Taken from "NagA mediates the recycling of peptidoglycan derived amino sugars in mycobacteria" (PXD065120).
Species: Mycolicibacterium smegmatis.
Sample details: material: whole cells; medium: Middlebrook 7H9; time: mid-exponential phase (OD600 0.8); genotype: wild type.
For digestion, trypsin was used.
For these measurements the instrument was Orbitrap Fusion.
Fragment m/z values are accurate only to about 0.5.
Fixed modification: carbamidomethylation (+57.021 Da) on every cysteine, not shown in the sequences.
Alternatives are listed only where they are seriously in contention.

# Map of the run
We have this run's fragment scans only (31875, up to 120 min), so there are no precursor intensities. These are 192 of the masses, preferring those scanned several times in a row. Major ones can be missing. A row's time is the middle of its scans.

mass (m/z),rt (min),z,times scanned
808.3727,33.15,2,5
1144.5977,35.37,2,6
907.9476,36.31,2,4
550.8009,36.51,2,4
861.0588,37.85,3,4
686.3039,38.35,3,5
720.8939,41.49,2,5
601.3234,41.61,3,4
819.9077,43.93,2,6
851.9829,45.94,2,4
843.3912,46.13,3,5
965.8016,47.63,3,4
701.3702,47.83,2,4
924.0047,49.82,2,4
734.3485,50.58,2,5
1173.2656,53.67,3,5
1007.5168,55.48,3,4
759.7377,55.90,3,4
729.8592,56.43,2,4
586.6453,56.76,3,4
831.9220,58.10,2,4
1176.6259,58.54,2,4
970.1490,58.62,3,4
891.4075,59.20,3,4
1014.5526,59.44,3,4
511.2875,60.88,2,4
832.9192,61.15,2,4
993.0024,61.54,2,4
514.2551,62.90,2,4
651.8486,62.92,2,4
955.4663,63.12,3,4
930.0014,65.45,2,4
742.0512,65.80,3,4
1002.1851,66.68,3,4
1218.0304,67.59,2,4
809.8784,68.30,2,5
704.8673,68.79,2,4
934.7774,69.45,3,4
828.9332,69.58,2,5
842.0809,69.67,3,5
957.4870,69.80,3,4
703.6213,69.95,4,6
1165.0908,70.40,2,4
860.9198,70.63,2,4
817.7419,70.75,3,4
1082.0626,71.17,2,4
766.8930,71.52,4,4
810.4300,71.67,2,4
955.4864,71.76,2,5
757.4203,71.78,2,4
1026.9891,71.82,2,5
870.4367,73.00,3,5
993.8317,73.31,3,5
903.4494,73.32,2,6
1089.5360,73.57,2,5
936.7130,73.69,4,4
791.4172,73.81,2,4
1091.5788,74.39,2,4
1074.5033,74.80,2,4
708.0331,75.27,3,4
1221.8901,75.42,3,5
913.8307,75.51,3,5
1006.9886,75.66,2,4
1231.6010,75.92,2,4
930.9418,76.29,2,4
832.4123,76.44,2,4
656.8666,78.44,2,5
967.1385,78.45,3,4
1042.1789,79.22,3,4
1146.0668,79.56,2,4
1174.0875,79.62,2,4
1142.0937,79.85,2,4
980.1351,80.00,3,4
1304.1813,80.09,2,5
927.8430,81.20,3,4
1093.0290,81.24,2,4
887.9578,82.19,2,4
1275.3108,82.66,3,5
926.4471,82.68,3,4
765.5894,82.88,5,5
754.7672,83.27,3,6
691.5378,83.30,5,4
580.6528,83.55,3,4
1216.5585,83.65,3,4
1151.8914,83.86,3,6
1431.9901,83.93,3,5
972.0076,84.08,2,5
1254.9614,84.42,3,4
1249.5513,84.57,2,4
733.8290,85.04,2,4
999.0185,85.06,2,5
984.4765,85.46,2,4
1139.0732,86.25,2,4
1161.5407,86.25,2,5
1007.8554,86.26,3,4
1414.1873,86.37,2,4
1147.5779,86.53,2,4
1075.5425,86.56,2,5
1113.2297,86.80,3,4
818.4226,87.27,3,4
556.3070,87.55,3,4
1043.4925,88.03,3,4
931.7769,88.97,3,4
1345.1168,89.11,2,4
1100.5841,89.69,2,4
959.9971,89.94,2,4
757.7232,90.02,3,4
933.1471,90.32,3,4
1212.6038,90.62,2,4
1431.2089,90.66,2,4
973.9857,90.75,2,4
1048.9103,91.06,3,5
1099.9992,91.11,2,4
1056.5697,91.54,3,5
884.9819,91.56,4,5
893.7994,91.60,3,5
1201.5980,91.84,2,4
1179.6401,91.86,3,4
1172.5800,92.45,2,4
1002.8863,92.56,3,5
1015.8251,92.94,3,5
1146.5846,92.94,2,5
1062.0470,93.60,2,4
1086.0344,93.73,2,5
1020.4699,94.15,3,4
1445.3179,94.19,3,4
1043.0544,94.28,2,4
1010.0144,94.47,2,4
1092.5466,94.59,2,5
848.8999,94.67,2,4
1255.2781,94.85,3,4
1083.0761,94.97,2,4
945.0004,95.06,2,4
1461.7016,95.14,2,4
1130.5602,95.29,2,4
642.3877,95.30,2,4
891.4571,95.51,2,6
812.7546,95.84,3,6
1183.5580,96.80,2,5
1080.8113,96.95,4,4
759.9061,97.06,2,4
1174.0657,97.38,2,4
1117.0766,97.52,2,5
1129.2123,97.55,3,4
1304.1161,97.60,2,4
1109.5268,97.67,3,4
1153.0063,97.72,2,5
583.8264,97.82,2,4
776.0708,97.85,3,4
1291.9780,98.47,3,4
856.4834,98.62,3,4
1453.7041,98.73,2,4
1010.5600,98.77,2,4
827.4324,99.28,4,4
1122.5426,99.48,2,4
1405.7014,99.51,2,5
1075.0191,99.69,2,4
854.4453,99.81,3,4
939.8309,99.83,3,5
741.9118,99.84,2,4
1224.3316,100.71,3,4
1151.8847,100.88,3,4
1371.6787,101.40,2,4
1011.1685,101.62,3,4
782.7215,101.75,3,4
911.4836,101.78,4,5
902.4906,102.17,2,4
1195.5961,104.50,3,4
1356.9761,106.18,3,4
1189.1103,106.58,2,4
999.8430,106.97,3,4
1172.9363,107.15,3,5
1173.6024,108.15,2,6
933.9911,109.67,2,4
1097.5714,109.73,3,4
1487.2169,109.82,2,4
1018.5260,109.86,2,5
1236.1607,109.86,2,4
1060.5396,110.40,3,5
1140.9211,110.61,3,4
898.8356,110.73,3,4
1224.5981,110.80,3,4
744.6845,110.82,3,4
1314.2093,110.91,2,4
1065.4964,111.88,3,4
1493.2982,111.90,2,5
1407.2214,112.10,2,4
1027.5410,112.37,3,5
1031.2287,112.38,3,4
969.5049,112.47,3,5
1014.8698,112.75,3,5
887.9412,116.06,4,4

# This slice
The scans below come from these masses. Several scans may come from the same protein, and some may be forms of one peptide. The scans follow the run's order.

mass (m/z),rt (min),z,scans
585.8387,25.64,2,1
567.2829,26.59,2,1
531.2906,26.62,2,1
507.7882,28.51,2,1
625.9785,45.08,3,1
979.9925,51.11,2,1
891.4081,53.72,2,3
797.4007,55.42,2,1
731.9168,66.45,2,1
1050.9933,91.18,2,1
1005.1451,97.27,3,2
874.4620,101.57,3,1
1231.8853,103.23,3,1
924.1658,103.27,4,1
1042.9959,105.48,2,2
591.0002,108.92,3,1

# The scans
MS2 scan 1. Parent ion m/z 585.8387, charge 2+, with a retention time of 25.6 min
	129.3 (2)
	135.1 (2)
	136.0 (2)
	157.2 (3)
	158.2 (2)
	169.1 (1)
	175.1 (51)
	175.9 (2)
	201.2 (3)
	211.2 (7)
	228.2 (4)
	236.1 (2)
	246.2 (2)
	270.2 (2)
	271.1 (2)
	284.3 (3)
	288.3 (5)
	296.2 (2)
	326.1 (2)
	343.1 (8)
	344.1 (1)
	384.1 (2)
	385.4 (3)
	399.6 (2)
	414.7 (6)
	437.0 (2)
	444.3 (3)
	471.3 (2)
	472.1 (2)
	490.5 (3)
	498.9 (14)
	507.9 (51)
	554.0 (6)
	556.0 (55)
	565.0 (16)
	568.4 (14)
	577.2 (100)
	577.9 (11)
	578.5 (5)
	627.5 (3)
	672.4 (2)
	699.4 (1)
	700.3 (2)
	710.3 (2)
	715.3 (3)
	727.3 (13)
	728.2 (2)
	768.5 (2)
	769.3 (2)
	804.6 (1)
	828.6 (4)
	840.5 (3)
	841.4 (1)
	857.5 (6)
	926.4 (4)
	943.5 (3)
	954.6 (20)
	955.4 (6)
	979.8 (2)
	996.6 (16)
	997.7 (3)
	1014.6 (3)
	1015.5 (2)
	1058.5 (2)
Potential peptides:
* ARDLAAELRR 0.99
Fragment assignments: y_1-H2O (157.2), y_1 (175.1), b_2-NH3 (211.2), b_2 (228.2), b_3-NH3 (326.1), b_3 (343.1), y_3 (444.3), b_9^2+ (498.9), p-H2O^2+ (577.2), y_5-NH3 (627.5), b_7 (727.3), b_7 isotope (728.2), y_7 (828.6), b_8 (840.5), b_8 isotope (841.4), y_8-NH3 (926.4), y_8 (943.5), b_9 (996.6), b_9 isotope (997.7)

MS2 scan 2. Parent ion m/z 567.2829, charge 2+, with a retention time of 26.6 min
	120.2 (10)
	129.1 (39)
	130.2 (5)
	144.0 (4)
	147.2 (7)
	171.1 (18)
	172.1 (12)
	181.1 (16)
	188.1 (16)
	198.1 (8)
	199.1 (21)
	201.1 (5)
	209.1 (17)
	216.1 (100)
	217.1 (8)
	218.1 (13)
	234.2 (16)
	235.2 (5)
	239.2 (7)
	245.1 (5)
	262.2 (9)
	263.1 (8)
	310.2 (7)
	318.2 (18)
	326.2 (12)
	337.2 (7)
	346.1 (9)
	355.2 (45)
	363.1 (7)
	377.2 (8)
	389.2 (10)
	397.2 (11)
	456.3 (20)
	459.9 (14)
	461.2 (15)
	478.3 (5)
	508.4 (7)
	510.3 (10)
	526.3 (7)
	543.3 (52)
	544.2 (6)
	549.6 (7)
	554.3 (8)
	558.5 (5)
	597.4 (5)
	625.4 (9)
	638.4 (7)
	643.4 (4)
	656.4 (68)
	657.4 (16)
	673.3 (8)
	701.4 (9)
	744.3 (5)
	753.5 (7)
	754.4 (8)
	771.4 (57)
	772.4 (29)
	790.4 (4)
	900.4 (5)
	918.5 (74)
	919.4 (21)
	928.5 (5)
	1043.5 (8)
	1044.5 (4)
Potential peptides:
* TNFDLSTHAK 0.99
Fragment assignments: immonium F (120.2), y_1-H2O (129.1), y_1 (147.2), a_2 (188.1), b_2-H2O (198.1), b_2-NH3 (199.1), y_2-NH3 (201.1), b_2 (216.1), y_2 (218.1), y_3-H2O (337.2), b_3-NH3 (346.1), y_3 (355.2), b_3 (363.1), y_4 (456.3), y_8^2+ (459.9), b_4-NH3 (461.2), b_4 (478.3), y_5-NH3 (526.3), y_5 (543.3), y_5 isotope (544.2), p-H2O^2+ (558.5), y_6-H2O (638.4), y_6 (656.4), y_6 isotope (657.4), y_7-H2O (753.5), y_7-NH3 (754.4), y_7 (771.4), y_7 isotope (772.4), y_8-H2O (900.4), y_8 (918.5), y_8 isotope (919.4)

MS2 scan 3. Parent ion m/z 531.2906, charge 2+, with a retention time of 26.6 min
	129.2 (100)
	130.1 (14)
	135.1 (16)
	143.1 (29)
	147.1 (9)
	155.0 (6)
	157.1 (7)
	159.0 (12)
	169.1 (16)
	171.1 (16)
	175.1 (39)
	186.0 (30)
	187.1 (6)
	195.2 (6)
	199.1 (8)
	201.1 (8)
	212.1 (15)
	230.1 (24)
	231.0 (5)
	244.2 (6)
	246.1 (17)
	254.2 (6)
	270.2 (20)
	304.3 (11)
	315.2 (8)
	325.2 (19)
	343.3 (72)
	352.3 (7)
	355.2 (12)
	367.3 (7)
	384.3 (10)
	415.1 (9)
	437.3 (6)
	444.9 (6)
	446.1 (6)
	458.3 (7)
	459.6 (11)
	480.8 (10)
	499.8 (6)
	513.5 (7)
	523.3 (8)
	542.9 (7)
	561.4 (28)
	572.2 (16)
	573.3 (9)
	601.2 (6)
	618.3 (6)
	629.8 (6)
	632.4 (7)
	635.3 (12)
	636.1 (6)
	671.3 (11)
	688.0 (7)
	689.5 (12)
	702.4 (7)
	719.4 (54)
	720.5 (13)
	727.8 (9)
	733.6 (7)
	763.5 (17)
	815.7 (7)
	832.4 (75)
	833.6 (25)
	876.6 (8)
Potential peptides:
* TKLFNDPAR 0.99
Fragment assignments: y_1-H2O (157.1), y_1 (175.1), b_2-H2O (212.1), b_2 (230.1), y_2 (246.1), a_3 (315.2), b_3-H2O or y_3-H2O (325.2), y_3 or b_3 (343.3), y_4 (458.3), y_8^2+ (480.8), y_5 (572.2), y_6 (719.4), y_6 isotope (720.5), y_7 (832.4), y_7 isotope (833.6)

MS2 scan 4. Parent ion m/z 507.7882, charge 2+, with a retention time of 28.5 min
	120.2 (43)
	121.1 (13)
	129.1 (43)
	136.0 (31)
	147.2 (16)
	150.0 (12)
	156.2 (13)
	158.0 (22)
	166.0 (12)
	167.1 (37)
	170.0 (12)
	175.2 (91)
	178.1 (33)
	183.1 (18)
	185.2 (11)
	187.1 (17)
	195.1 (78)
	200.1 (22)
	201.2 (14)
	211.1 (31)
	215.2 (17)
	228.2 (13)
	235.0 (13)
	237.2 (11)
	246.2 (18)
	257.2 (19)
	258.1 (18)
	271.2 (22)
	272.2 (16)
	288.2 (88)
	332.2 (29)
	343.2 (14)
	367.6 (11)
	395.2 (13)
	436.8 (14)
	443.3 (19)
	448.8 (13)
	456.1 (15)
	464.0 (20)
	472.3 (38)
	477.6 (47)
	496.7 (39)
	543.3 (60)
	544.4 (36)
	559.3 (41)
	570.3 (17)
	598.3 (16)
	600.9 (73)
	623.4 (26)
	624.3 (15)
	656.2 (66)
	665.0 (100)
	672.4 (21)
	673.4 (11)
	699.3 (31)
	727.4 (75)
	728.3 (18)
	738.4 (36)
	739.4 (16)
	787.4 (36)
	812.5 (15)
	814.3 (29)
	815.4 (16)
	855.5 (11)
Compared with scan 1, this peptide measures about 156.10 Da lighter. Shared peaks include that scan's b_2, b_3, b_7 and y_1. Moved by the same mass: scan 1's y_3 to 288.2 (y_2 here), y_7 to 672.4 (y_6 here), y_8 to 787.4 (y_7 here).
Potential peptides:
* ARDLAAELR 0.99
Fragment assignments: y_1 (175.2), a_2 (200.1), b_2-NH3 (211.1), b_2 (228.2), y_2-NH3 or y_5-H2O^2+ (271.2), y_2 (288.2), b_3 (343.2), y_8^2+ (472.3), y_5 (559.3), a_6 (570.3), b_6 (598.3), y_6 (672.4), y_6 isotope (673.4), b_7 (727.4), b_7 isotope (728.3), y_7 (787.4), a_8 (812.5)

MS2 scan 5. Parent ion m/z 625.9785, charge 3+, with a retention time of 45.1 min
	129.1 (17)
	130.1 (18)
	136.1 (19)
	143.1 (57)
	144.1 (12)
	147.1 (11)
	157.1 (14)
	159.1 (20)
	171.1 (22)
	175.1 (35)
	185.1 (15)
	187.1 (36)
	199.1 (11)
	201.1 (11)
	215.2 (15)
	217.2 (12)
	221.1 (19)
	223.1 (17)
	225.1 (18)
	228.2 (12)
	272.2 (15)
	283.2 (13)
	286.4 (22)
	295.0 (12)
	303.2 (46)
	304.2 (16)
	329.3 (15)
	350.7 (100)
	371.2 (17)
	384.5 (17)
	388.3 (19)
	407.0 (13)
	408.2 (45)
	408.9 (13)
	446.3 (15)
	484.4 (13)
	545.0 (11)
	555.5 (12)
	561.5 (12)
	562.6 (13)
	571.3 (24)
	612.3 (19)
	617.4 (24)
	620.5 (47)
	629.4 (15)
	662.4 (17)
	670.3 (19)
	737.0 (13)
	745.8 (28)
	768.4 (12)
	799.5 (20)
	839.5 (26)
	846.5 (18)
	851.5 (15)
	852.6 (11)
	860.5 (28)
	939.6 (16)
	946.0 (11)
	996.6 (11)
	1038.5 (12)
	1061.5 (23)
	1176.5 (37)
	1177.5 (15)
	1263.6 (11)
Potential peptides:
* RNWNVEFDDAGAIGRR 0.99
Fragment assignments: a_1 (129.1), b_2^2+ (136.1), y_1-H2O (157.1), immonium W (159.1), y_1 (175.1), b_4^2+ (286.4), y_7^2+ (350.7), y_3 (388.3), y_8^2+ (408.2), y_4-NH3 (484.4), b_4 (571.3), y_6 (629.4), b_5 (670.3), b_6 (799.5), b_15^2+ or y_15-H2O^2+ (851.5), y_15^2+ (860.5), b_8 (1061.5), b_9 (1176.5), b_9 isotope (1177.5)

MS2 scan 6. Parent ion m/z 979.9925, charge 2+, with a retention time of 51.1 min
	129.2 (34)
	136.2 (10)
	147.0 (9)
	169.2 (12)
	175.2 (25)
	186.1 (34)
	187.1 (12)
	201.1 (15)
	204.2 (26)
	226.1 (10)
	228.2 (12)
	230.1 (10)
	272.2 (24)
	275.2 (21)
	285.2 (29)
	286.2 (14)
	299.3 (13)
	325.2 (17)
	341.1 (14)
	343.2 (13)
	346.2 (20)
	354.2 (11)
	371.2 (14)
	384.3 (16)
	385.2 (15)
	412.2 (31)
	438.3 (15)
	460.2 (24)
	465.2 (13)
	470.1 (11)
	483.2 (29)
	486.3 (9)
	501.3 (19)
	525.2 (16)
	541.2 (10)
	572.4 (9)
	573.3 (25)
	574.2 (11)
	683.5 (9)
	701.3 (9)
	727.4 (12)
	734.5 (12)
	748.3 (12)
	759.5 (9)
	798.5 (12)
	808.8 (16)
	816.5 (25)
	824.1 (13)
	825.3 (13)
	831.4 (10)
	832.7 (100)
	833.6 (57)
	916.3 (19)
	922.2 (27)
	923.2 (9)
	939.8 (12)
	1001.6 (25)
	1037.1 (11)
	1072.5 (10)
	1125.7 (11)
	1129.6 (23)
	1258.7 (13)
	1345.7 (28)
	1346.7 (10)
Potential peptides:
* EAAASALSEGAGQGSVLNAAGK 0.99
Fragment assignments: y_1-H2O (129.2), y_1 (147.0), y_2-H2O (186.1), b_2 (201.1), y_2 (204.2), b_3 (272.2), y_3 (275.2), b_4-H2O (325.2), b_4 (343.2), y_4 (346.2), b_5-H2O (412.2), y_5 (460.2), b_6-H2O (483.2), b_6 (501.3), y_6 (573.3), y_6 isotope (574.2), b_8 (701.3), y_8 (759.5), y_9-H2O (798.5), y_9 (816.5), y_11 (1001.6), y_12 (1072.5), y_13 (1129.6), y_14 (1258.7), y_15 (1345.7), y_15 isotope (1346.7)

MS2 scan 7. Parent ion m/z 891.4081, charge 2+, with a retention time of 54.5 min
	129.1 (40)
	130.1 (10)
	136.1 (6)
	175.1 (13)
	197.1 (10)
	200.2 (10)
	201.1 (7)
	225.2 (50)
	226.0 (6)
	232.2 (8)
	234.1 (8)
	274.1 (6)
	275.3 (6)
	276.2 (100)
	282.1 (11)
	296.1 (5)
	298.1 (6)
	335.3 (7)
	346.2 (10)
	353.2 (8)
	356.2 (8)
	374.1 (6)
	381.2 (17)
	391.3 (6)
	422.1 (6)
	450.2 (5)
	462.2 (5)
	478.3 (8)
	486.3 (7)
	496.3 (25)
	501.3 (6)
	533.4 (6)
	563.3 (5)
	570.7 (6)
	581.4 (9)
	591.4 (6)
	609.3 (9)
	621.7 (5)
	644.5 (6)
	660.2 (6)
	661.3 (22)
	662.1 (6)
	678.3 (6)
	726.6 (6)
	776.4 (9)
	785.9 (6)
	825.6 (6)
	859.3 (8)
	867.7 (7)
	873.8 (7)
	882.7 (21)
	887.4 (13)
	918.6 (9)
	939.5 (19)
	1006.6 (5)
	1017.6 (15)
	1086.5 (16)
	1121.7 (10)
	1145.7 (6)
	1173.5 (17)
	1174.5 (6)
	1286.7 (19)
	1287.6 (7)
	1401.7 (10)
Potential peptides:
* HSGVDLSFYDQAADTR 0.99
Fragment assignments: immonium Y (136.1), y_1 (175.1), a_2 (197.1), b_2 (225.2), y_2 (276.2), b_3 (282.1), a_4 (353.2), y_3-NH3 (374.1), b_4 (381.2), y_3 (391.3), y_4 (462.2), b_5-H2O (478.3), b_5 (496.3), y_5 (533.4), a_6 (581.4), b_6-H2O (591.4), b_6 (609.3), y_6 (661.3), y_6 isotope (662.1), b_7-H2O (678.3), y_7 (776.4), b_8-H2O (825.6), p-H2O^2+ (882.7), y_8 (939.5), b_9 (1006.6), y_9 (1086.5), y_10 (1173.5), y_10 isotope (1174.5), y_11 (1286.7), y_11 isotope (1287.6), y_12 (1401.7)

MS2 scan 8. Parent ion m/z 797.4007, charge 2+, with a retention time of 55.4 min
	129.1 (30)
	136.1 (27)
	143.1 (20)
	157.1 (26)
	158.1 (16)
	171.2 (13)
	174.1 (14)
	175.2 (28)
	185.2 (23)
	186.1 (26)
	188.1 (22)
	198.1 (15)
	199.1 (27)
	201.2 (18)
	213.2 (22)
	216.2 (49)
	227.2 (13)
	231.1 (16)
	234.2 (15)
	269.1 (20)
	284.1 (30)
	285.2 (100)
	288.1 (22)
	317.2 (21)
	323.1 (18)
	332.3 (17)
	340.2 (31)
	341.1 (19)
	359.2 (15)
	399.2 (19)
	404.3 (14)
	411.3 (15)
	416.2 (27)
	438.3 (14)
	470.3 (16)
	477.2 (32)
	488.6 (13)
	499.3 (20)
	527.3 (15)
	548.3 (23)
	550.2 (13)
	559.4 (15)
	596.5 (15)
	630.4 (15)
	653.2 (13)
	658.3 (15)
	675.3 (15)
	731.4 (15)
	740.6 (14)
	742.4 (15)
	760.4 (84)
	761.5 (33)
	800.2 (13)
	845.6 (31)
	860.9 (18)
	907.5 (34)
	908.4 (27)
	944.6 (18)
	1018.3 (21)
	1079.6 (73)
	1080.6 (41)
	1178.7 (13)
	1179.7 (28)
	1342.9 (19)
Potential peptides:
* VGQMVTAFPDATAASK 0.99
Fragment assignments: a_2 (129.1), b_2 (157.1), y_2-H2O (216.2), y_2 (234.2), b_3 (285.2), y_3-NH3 (288.1), y_4-NH3 (359.2), b_4-NH3 (399.2), b_4 (416.2), y_5 (477.2), y_6 (548.3), y_8-H2O (742.4), y_8 (760.4), y_8 isotope (761.5), y_9 (907.5), y_11 (1079.6), y_11 isotope (1080.6), y_12 (1178.7)

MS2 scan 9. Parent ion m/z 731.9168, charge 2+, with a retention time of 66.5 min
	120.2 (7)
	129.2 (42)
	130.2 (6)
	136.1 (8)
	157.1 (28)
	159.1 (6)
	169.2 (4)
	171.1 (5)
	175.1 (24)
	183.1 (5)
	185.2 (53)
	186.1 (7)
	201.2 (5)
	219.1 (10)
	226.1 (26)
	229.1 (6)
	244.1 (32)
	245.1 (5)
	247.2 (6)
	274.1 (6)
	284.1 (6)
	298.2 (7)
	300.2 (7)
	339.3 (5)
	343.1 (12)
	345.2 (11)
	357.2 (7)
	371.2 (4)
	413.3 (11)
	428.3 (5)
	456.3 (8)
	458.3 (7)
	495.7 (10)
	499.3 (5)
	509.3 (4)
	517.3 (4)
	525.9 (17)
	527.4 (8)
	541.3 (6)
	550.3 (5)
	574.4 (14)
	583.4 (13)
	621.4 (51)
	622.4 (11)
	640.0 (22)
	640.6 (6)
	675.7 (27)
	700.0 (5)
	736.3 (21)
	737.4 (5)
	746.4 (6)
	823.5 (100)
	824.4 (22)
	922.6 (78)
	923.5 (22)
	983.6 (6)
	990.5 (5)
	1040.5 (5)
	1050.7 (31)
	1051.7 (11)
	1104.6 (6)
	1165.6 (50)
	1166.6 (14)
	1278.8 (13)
Potential peptides:
* IAIDKVSDYLAVR 0.99
Fragment assignments: immonium Y (136.1), y_1-H2O or a_2 (157.1), y_1 (175.1), b_2 (185.2), y_2 (274.1), b_3 (298.2), y_3 (345.2), b_4 (413.3), y_4 (458.3), y_9^2+ (525.9), b_5 (541.3), y_10-H2O^2+ (574.4), y_10^2+ (583.4), y_5 (621.4), y_11^2+ (640.0), y_12^2+ (675.7), y_6 (736.3), y_6 isotope (737.4), y_7 (823.5), y_7 isotope (824.4), y_8 (922.6), y_8 isotope (923.5), y_9 (1050.7), y_9 isotope (1051.7), y_10 (1165.6), y_10 isotope (1166.6), y_11 (1278.8)

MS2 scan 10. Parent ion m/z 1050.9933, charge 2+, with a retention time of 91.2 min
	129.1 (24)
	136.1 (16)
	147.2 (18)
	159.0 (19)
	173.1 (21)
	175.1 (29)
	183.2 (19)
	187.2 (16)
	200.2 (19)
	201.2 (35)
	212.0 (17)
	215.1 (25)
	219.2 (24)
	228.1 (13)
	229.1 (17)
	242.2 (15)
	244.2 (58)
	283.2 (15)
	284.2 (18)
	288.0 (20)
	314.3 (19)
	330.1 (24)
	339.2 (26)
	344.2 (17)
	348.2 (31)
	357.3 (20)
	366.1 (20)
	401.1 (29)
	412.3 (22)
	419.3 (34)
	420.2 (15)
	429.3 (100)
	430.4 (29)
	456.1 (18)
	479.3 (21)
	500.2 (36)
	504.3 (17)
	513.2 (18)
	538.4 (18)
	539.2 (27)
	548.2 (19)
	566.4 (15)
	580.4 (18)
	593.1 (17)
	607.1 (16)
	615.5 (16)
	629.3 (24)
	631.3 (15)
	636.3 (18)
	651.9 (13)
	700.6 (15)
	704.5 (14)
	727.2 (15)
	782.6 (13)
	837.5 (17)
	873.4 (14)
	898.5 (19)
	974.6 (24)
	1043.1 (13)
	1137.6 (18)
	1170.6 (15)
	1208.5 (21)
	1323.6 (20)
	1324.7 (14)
Potential peptides:
* SLM[Oxidation]AFLVDAYTEDEAPNAK 0.99
Fragment assignments: y_1-H2O (129.1), immonium Y (136.1), y_1 (147.2), a_2 (173.1), b_2-H2O (183.2), y_2-H2O (200.2), b_2 (201.2), y_3-H2O (314.3), b_3-H2O (330.1), b_3 (348.2), b_4-H2O (401.1), y_4-NH3 (412.3), b_4 (419.3), y_4 (429.3), y_4 isotope (430.4), y_5 (500.2), a_5 (538.4), b_5-H2O (548.2), b_5 (566.4), y_6 (629.3), y_8 (873.4), y_9 (974.6), y_10 (1137.6), y_11 (1208.5), y_12 (1323.6), y_12 isotope (1324.7)

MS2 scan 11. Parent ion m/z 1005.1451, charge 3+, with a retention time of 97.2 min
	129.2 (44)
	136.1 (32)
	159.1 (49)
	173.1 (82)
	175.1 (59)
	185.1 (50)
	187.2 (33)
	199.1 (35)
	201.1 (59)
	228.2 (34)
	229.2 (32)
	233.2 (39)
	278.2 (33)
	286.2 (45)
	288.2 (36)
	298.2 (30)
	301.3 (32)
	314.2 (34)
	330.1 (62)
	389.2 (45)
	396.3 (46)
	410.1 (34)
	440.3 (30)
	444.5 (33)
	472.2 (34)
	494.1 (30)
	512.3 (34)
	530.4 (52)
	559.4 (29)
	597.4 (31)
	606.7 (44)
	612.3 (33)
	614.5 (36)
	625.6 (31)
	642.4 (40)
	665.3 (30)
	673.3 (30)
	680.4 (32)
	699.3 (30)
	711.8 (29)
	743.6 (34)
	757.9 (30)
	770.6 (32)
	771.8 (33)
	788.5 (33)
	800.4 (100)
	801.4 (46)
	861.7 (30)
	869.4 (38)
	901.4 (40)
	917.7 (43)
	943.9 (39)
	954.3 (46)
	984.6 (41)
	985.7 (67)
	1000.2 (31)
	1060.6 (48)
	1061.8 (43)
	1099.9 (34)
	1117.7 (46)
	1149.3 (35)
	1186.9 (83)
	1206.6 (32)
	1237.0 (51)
Potential peptides:
* RQDEIGTPYCVTVDFDSLEDNAVTIR 0.90
Fragment assignments: a_1 (129.2), immonium Y (136.1), y_1 (175.1), y_2 (288.2), y_3 (389.2), b_8-H2O^2+ (440.3), y_5 (559.4), b_5 (642.4), y_6 (673.3), b_6 (699.3), y_7 (788.5), b_7 (800.4), b_7 isotope (801.4), y_8 (917.7), b_9 (1060.6), y_10 (1117.7), y_21^2+ (1186.9)

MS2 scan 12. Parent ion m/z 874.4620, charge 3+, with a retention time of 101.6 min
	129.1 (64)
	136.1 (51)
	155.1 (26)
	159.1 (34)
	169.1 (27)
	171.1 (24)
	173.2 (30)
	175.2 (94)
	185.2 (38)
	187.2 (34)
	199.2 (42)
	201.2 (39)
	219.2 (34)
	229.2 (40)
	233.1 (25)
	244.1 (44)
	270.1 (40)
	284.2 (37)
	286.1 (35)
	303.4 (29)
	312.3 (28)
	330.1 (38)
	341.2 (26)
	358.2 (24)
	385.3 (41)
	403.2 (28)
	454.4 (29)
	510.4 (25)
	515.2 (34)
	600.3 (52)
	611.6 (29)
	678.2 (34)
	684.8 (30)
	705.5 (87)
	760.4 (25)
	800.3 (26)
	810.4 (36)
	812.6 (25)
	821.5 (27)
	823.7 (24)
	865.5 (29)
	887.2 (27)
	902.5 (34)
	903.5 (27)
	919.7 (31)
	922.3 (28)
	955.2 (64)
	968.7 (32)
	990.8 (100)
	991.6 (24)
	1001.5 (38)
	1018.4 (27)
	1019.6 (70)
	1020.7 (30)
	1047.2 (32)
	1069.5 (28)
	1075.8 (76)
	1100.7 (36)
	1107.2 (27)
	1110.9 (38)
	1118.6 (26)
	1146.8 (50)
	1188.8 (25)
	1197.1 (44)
Potential peptides:
* MPTAAGLAATLVDGVLGDRPDAPEKR 0.99
Fragment assignments: y_1 (175.2), a_2 (201.2), b_2 (229.2), y_2 (303.4), b_3-H2O (312.3), b_3 (330.1), y_6^2+ (358.2), y_5 (600.3), b_15^2+ (684.8), y_13^2+ (705.5), y_7 or y_15^2+ (812.6), y_17^2+ (919.7), y_18^2+ (955.2), y_8 (968.7), y_19^2+ (990.8), y_20^2+ or b_22^2+ (1047.2), a_12 (1069.5), y_21^2+ (1075.8), y_23^2+ (1146.8), y_24^2+ (1197.1)

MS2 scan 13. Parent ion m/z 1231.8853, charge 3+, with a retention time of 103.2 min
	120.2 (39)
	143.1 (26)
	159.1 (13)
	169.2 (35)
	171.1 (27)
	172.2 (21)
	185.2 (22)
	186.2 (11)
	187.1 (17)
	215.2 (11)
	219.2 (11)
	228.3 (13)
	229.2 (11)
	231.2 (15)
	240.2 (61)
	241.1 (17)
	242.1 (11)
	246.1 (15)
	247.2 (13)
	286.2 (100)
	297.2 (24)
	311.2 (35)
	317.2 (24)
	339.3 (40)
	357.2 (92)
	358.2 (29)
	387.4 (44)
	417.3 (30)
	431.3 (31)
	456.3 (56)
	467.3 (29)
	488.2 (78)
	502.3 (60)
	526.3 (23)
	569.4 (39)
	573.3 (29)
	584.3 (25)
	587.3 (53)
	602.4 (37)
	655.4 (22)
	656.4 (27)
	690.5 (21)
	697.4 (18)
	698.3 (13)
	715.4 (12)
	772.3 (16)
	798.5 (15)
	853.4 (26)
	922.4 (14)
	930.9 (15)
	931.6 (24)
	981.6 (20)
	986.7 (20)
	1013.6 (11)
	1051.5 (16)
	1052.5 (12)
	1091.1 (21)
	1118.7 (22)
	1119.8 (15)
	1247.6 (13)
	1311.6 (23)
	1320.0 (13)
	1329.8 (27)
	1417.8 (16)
Potential peptides:
* TREFEQMEMEFFVEPSTAAEWHQYWIDTR 0.90
Fragment assignments: immonium F (120.2), immonium W (159.1), b_2-H2O (240.2), b_3 (387.4), b_8^2+ (526.3), b_10^2+ (656.4), y_5 (690.5), y_6 (853.4), b_7 (922.4), y_15^2+ (930.9), y_7 (981.6), b_8 (1051.5), b_8 isotope (1052.5), y_18^2+ or y_8 (1118.7), y_20-H2O^2+ (1247.6), b_10 (1311.6)

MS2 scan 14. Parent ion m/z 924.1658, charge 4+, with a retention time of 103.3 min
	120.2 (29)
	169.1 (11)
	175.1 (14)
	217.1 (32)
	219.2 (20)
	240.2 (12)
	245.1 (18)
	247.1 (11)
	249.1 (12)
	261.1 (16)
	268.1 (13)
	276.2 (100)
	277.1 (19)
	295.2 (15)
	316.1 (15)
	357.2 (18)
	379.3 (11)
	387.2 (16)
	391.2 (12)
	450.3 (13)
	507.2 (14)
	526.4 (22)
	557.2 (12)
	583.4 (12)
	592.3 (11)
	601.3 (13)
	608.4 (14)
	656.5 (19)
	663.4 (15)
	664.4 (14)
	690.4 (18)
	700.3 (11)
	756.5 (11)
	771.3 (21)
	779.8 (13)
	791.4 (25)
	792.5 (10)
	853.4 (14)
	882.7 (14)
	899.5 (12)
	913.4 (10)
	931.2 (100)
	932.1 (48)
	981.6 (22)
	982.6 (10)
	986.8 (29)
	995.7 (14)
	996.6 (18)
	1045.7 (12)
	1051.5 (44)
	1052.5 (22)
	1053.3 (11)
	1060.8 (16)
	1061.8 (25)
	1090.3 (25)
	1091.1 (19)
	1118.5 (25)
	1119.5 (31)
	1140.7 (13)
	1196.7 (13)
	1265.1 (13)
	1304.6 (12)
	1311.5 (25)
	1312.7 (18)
The same neutral mass as scan 13, in a different charge state and at about the same time. Shared peaks include scan 13's b_8, b_8^2+, b_10, b_10^2+, y_5, y_6, y_7 and y_15^2+.
Potential peptides:
* TREFEQMEMEFFVEPSTAAEWHQYWIDTR 0.99
Fragment assignments: immonium F (120.2), y_1 (175.1), b_2-H2O (240.2), y_2 (276.2), b_3 (387.2), y_3 (391.2), b_8^2+ (526.4), b_10^2+ (656.5), b_5 (663.4), y_5 (690.4), b_6 (791.4), b_6 isotope (792.5), y_6 (853.4), y_14^2+ (882.7), y_15^2+ (931.2), y_7 (981.6), y_7 isotope (982.6), y_16^2+ (995.7), b_8 (1051.5), b_8 isotope (1052.5), y_8 (1118.5), y_9 (1304.6), b_10 (1311.5), b_10 isotope (1312.7)

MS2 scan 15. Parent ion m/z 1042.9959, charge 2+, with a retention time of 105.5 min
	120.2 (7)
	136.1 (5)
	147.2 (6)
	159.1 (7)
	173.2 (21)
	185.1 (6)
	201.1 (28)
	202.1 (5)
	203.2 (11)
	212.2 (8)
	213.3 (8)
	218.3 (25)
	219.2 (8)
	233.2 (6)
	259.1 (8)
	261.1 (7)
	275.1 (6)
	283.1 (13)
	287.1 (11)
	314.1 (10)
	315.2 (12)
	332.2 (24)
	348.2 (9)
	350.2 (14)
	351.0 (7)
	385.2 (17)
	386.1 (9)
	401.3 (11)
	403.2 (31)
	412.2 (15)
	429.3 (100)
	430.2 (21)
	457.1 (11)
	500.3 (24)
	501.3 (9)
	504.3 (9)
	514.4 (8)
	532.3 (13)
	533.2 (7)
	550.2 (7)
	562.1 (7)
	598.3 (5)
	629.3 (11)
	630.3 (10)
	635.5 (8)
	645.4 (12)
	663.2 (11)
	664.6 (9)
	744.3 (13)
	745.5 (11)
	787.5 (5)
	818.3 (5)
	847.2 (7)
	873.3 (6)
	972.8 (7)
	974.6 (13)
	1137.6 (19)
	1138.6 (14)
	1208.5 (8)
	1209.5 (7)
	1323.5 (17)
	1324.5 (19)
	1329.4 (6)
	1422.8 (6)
Compared with scan 10, this peptide measures about 15.99 Da lighter. Shared peaks include that scan's y_4, y_5, y_6, y_8, y_9, y_10, y_11 and y_12. Moved by the same mass: that scan's b_4 to 403.2, b_5 to 550.2.
Potential peptides:
* SLMAFLVDAYTEDEAPNAK 0.99
Fragment assignments: immonium F (120.2), immonium Y (136.1), y_1 (147.2), a_2 (173.2), b_2 (201.1), y_2 (218.3), b_3-H2O (314.1), y_3-NH3 or b_3-NH3 (315.2), b_3 or y_3 (332.2), b_4-H2O (385.2), b_4 (403.2), y_4-NH3 (412.2), y_4 (429.3), y_4 isotope (430.2), y_5 (500.3), y_5 isotope (501.3), b_5-H2O (532.3), b_5 (550.2), y_6 (629.3), a_6 (635.5), b_6-H2O (645.4), y_7 (744.3), y_8 (873.3), y_9 (974.6), y_10 (1137.6), y_10 isotope (1138.6), y_11 (1208.5), y_11 isotope (1209.5), y_12 (1323.5), y_13 (1422.8)

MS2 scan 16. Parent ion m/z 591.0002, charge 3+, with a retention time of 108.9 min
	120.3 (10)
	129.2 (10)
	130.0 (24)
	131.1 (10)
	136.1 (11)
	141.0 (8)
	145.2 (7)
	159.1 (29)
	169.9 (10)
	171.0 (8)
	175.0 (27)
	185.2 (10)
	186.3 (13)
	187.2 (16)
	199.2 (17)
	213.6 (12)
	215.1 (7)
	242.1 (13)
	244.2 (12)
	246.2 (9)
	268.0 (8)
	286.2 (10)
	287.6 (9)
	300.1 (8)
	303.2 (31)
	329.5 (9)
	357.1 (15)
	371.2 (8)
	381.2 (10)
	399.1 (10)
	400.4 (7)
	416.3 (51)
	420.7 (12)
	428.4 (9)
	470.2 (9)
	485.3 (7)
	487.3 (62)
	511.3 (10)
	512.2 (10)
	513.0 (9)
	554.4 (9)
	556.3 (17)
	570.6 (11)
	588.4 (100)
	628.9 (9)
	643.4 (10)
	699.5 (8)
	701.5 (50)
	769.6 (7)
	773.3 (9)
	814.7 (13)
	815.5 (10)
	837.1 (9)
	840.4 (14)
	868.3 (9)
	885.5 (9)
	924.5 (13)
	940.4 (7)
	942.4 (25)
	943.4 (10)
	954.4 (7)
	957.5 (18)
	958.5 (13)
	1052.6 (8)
Potential peptides:
* AGGTSGVLWGALLTALGAR 0.99
Fragment assignments: b_2 (129.2), immonium W (159.1), y_1 (175.0), b_3 (186.3), y_5^2+ (244.2), y_2 (246.2), y_3-NH3 (286.2), y_3 (303.2), y_4 (416.3), y_5-NH3 or b_11-H2O^2+ (470.2), y_5 (487.3), b_7-H2O (512.2), y_6 (588.4), b_8 (643.4), y_14^2+ (699.5), y_7 (701.5), y_8 (814.7), y_9 (885.5), y_10 (942.4), y_10 isotope (943.4), b_11 (957.5), b_11 isotope (958.5), b_12-H2O (1052.6)

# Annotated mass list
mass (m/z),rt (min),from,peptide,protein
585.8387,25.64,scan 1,ARDLAAELRR,glyS
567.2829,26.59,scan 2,TNFDLSTHAK,glyS
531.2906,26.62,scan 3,TKLFNDPAR,derK
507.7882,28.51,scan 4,ARDLAAELR,glyS
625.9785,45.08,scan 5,RNWNVEFDDAGAIGRR,glyS
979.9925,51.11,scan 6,EAAASALSEGAGQGSVLNAAGK,derK
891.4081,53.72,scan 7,HSGVDLSFYDQAADTR,glyS
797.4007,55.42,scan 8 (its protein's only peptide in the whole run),VGQMVTAFPDATAASK,"Probable serine/threonine-protein kinase PknH, putative (A0R125) (rests on one peptide)"
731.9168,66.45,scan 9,IAIDKVSDYLAVR,glyS
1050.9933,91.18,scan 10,SLM[Oxidation]AFLVDAYTEDEAPNAK,glyS
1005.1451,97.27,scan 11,RQDEIGTPYCVTVDFDSLEDNAVTIR,glyS
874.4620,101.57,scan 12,MPTAAGLAATLVDGVLGDRPDAPEKR,derK
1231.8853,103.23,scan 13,TREFEQMEMEFFVEPSTAAEWHQYWIDTR,glyS
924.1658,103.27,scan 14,TREFEQMEMEFFVEPSTAAEWHQYWIDTR,glyS
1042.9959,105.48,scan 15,SLMAFLVDAYTEDEAPNAK,glyS
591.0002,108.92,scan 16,AGGTSGVLWGALLTALGAR,derK

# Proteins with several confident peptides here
- Scans 1, 2, 4, 5, 7, 9, 10, 11, 13, 14 and 15: 9 peptides of Glycine--tRNA ligase (glyS, A0R0R9). These scans cover residues 207-235, 290-315, 330-348, 383-407, 410-435 and 445-457 of its 461 residues.
- Scans 3, 6, 12 and 16: 4 peptides of D-erythrulose kinase (derK, A0QXE4). These scans cover residues 2-10, 227-252, 413-434 and 440-458 of its 580 residues.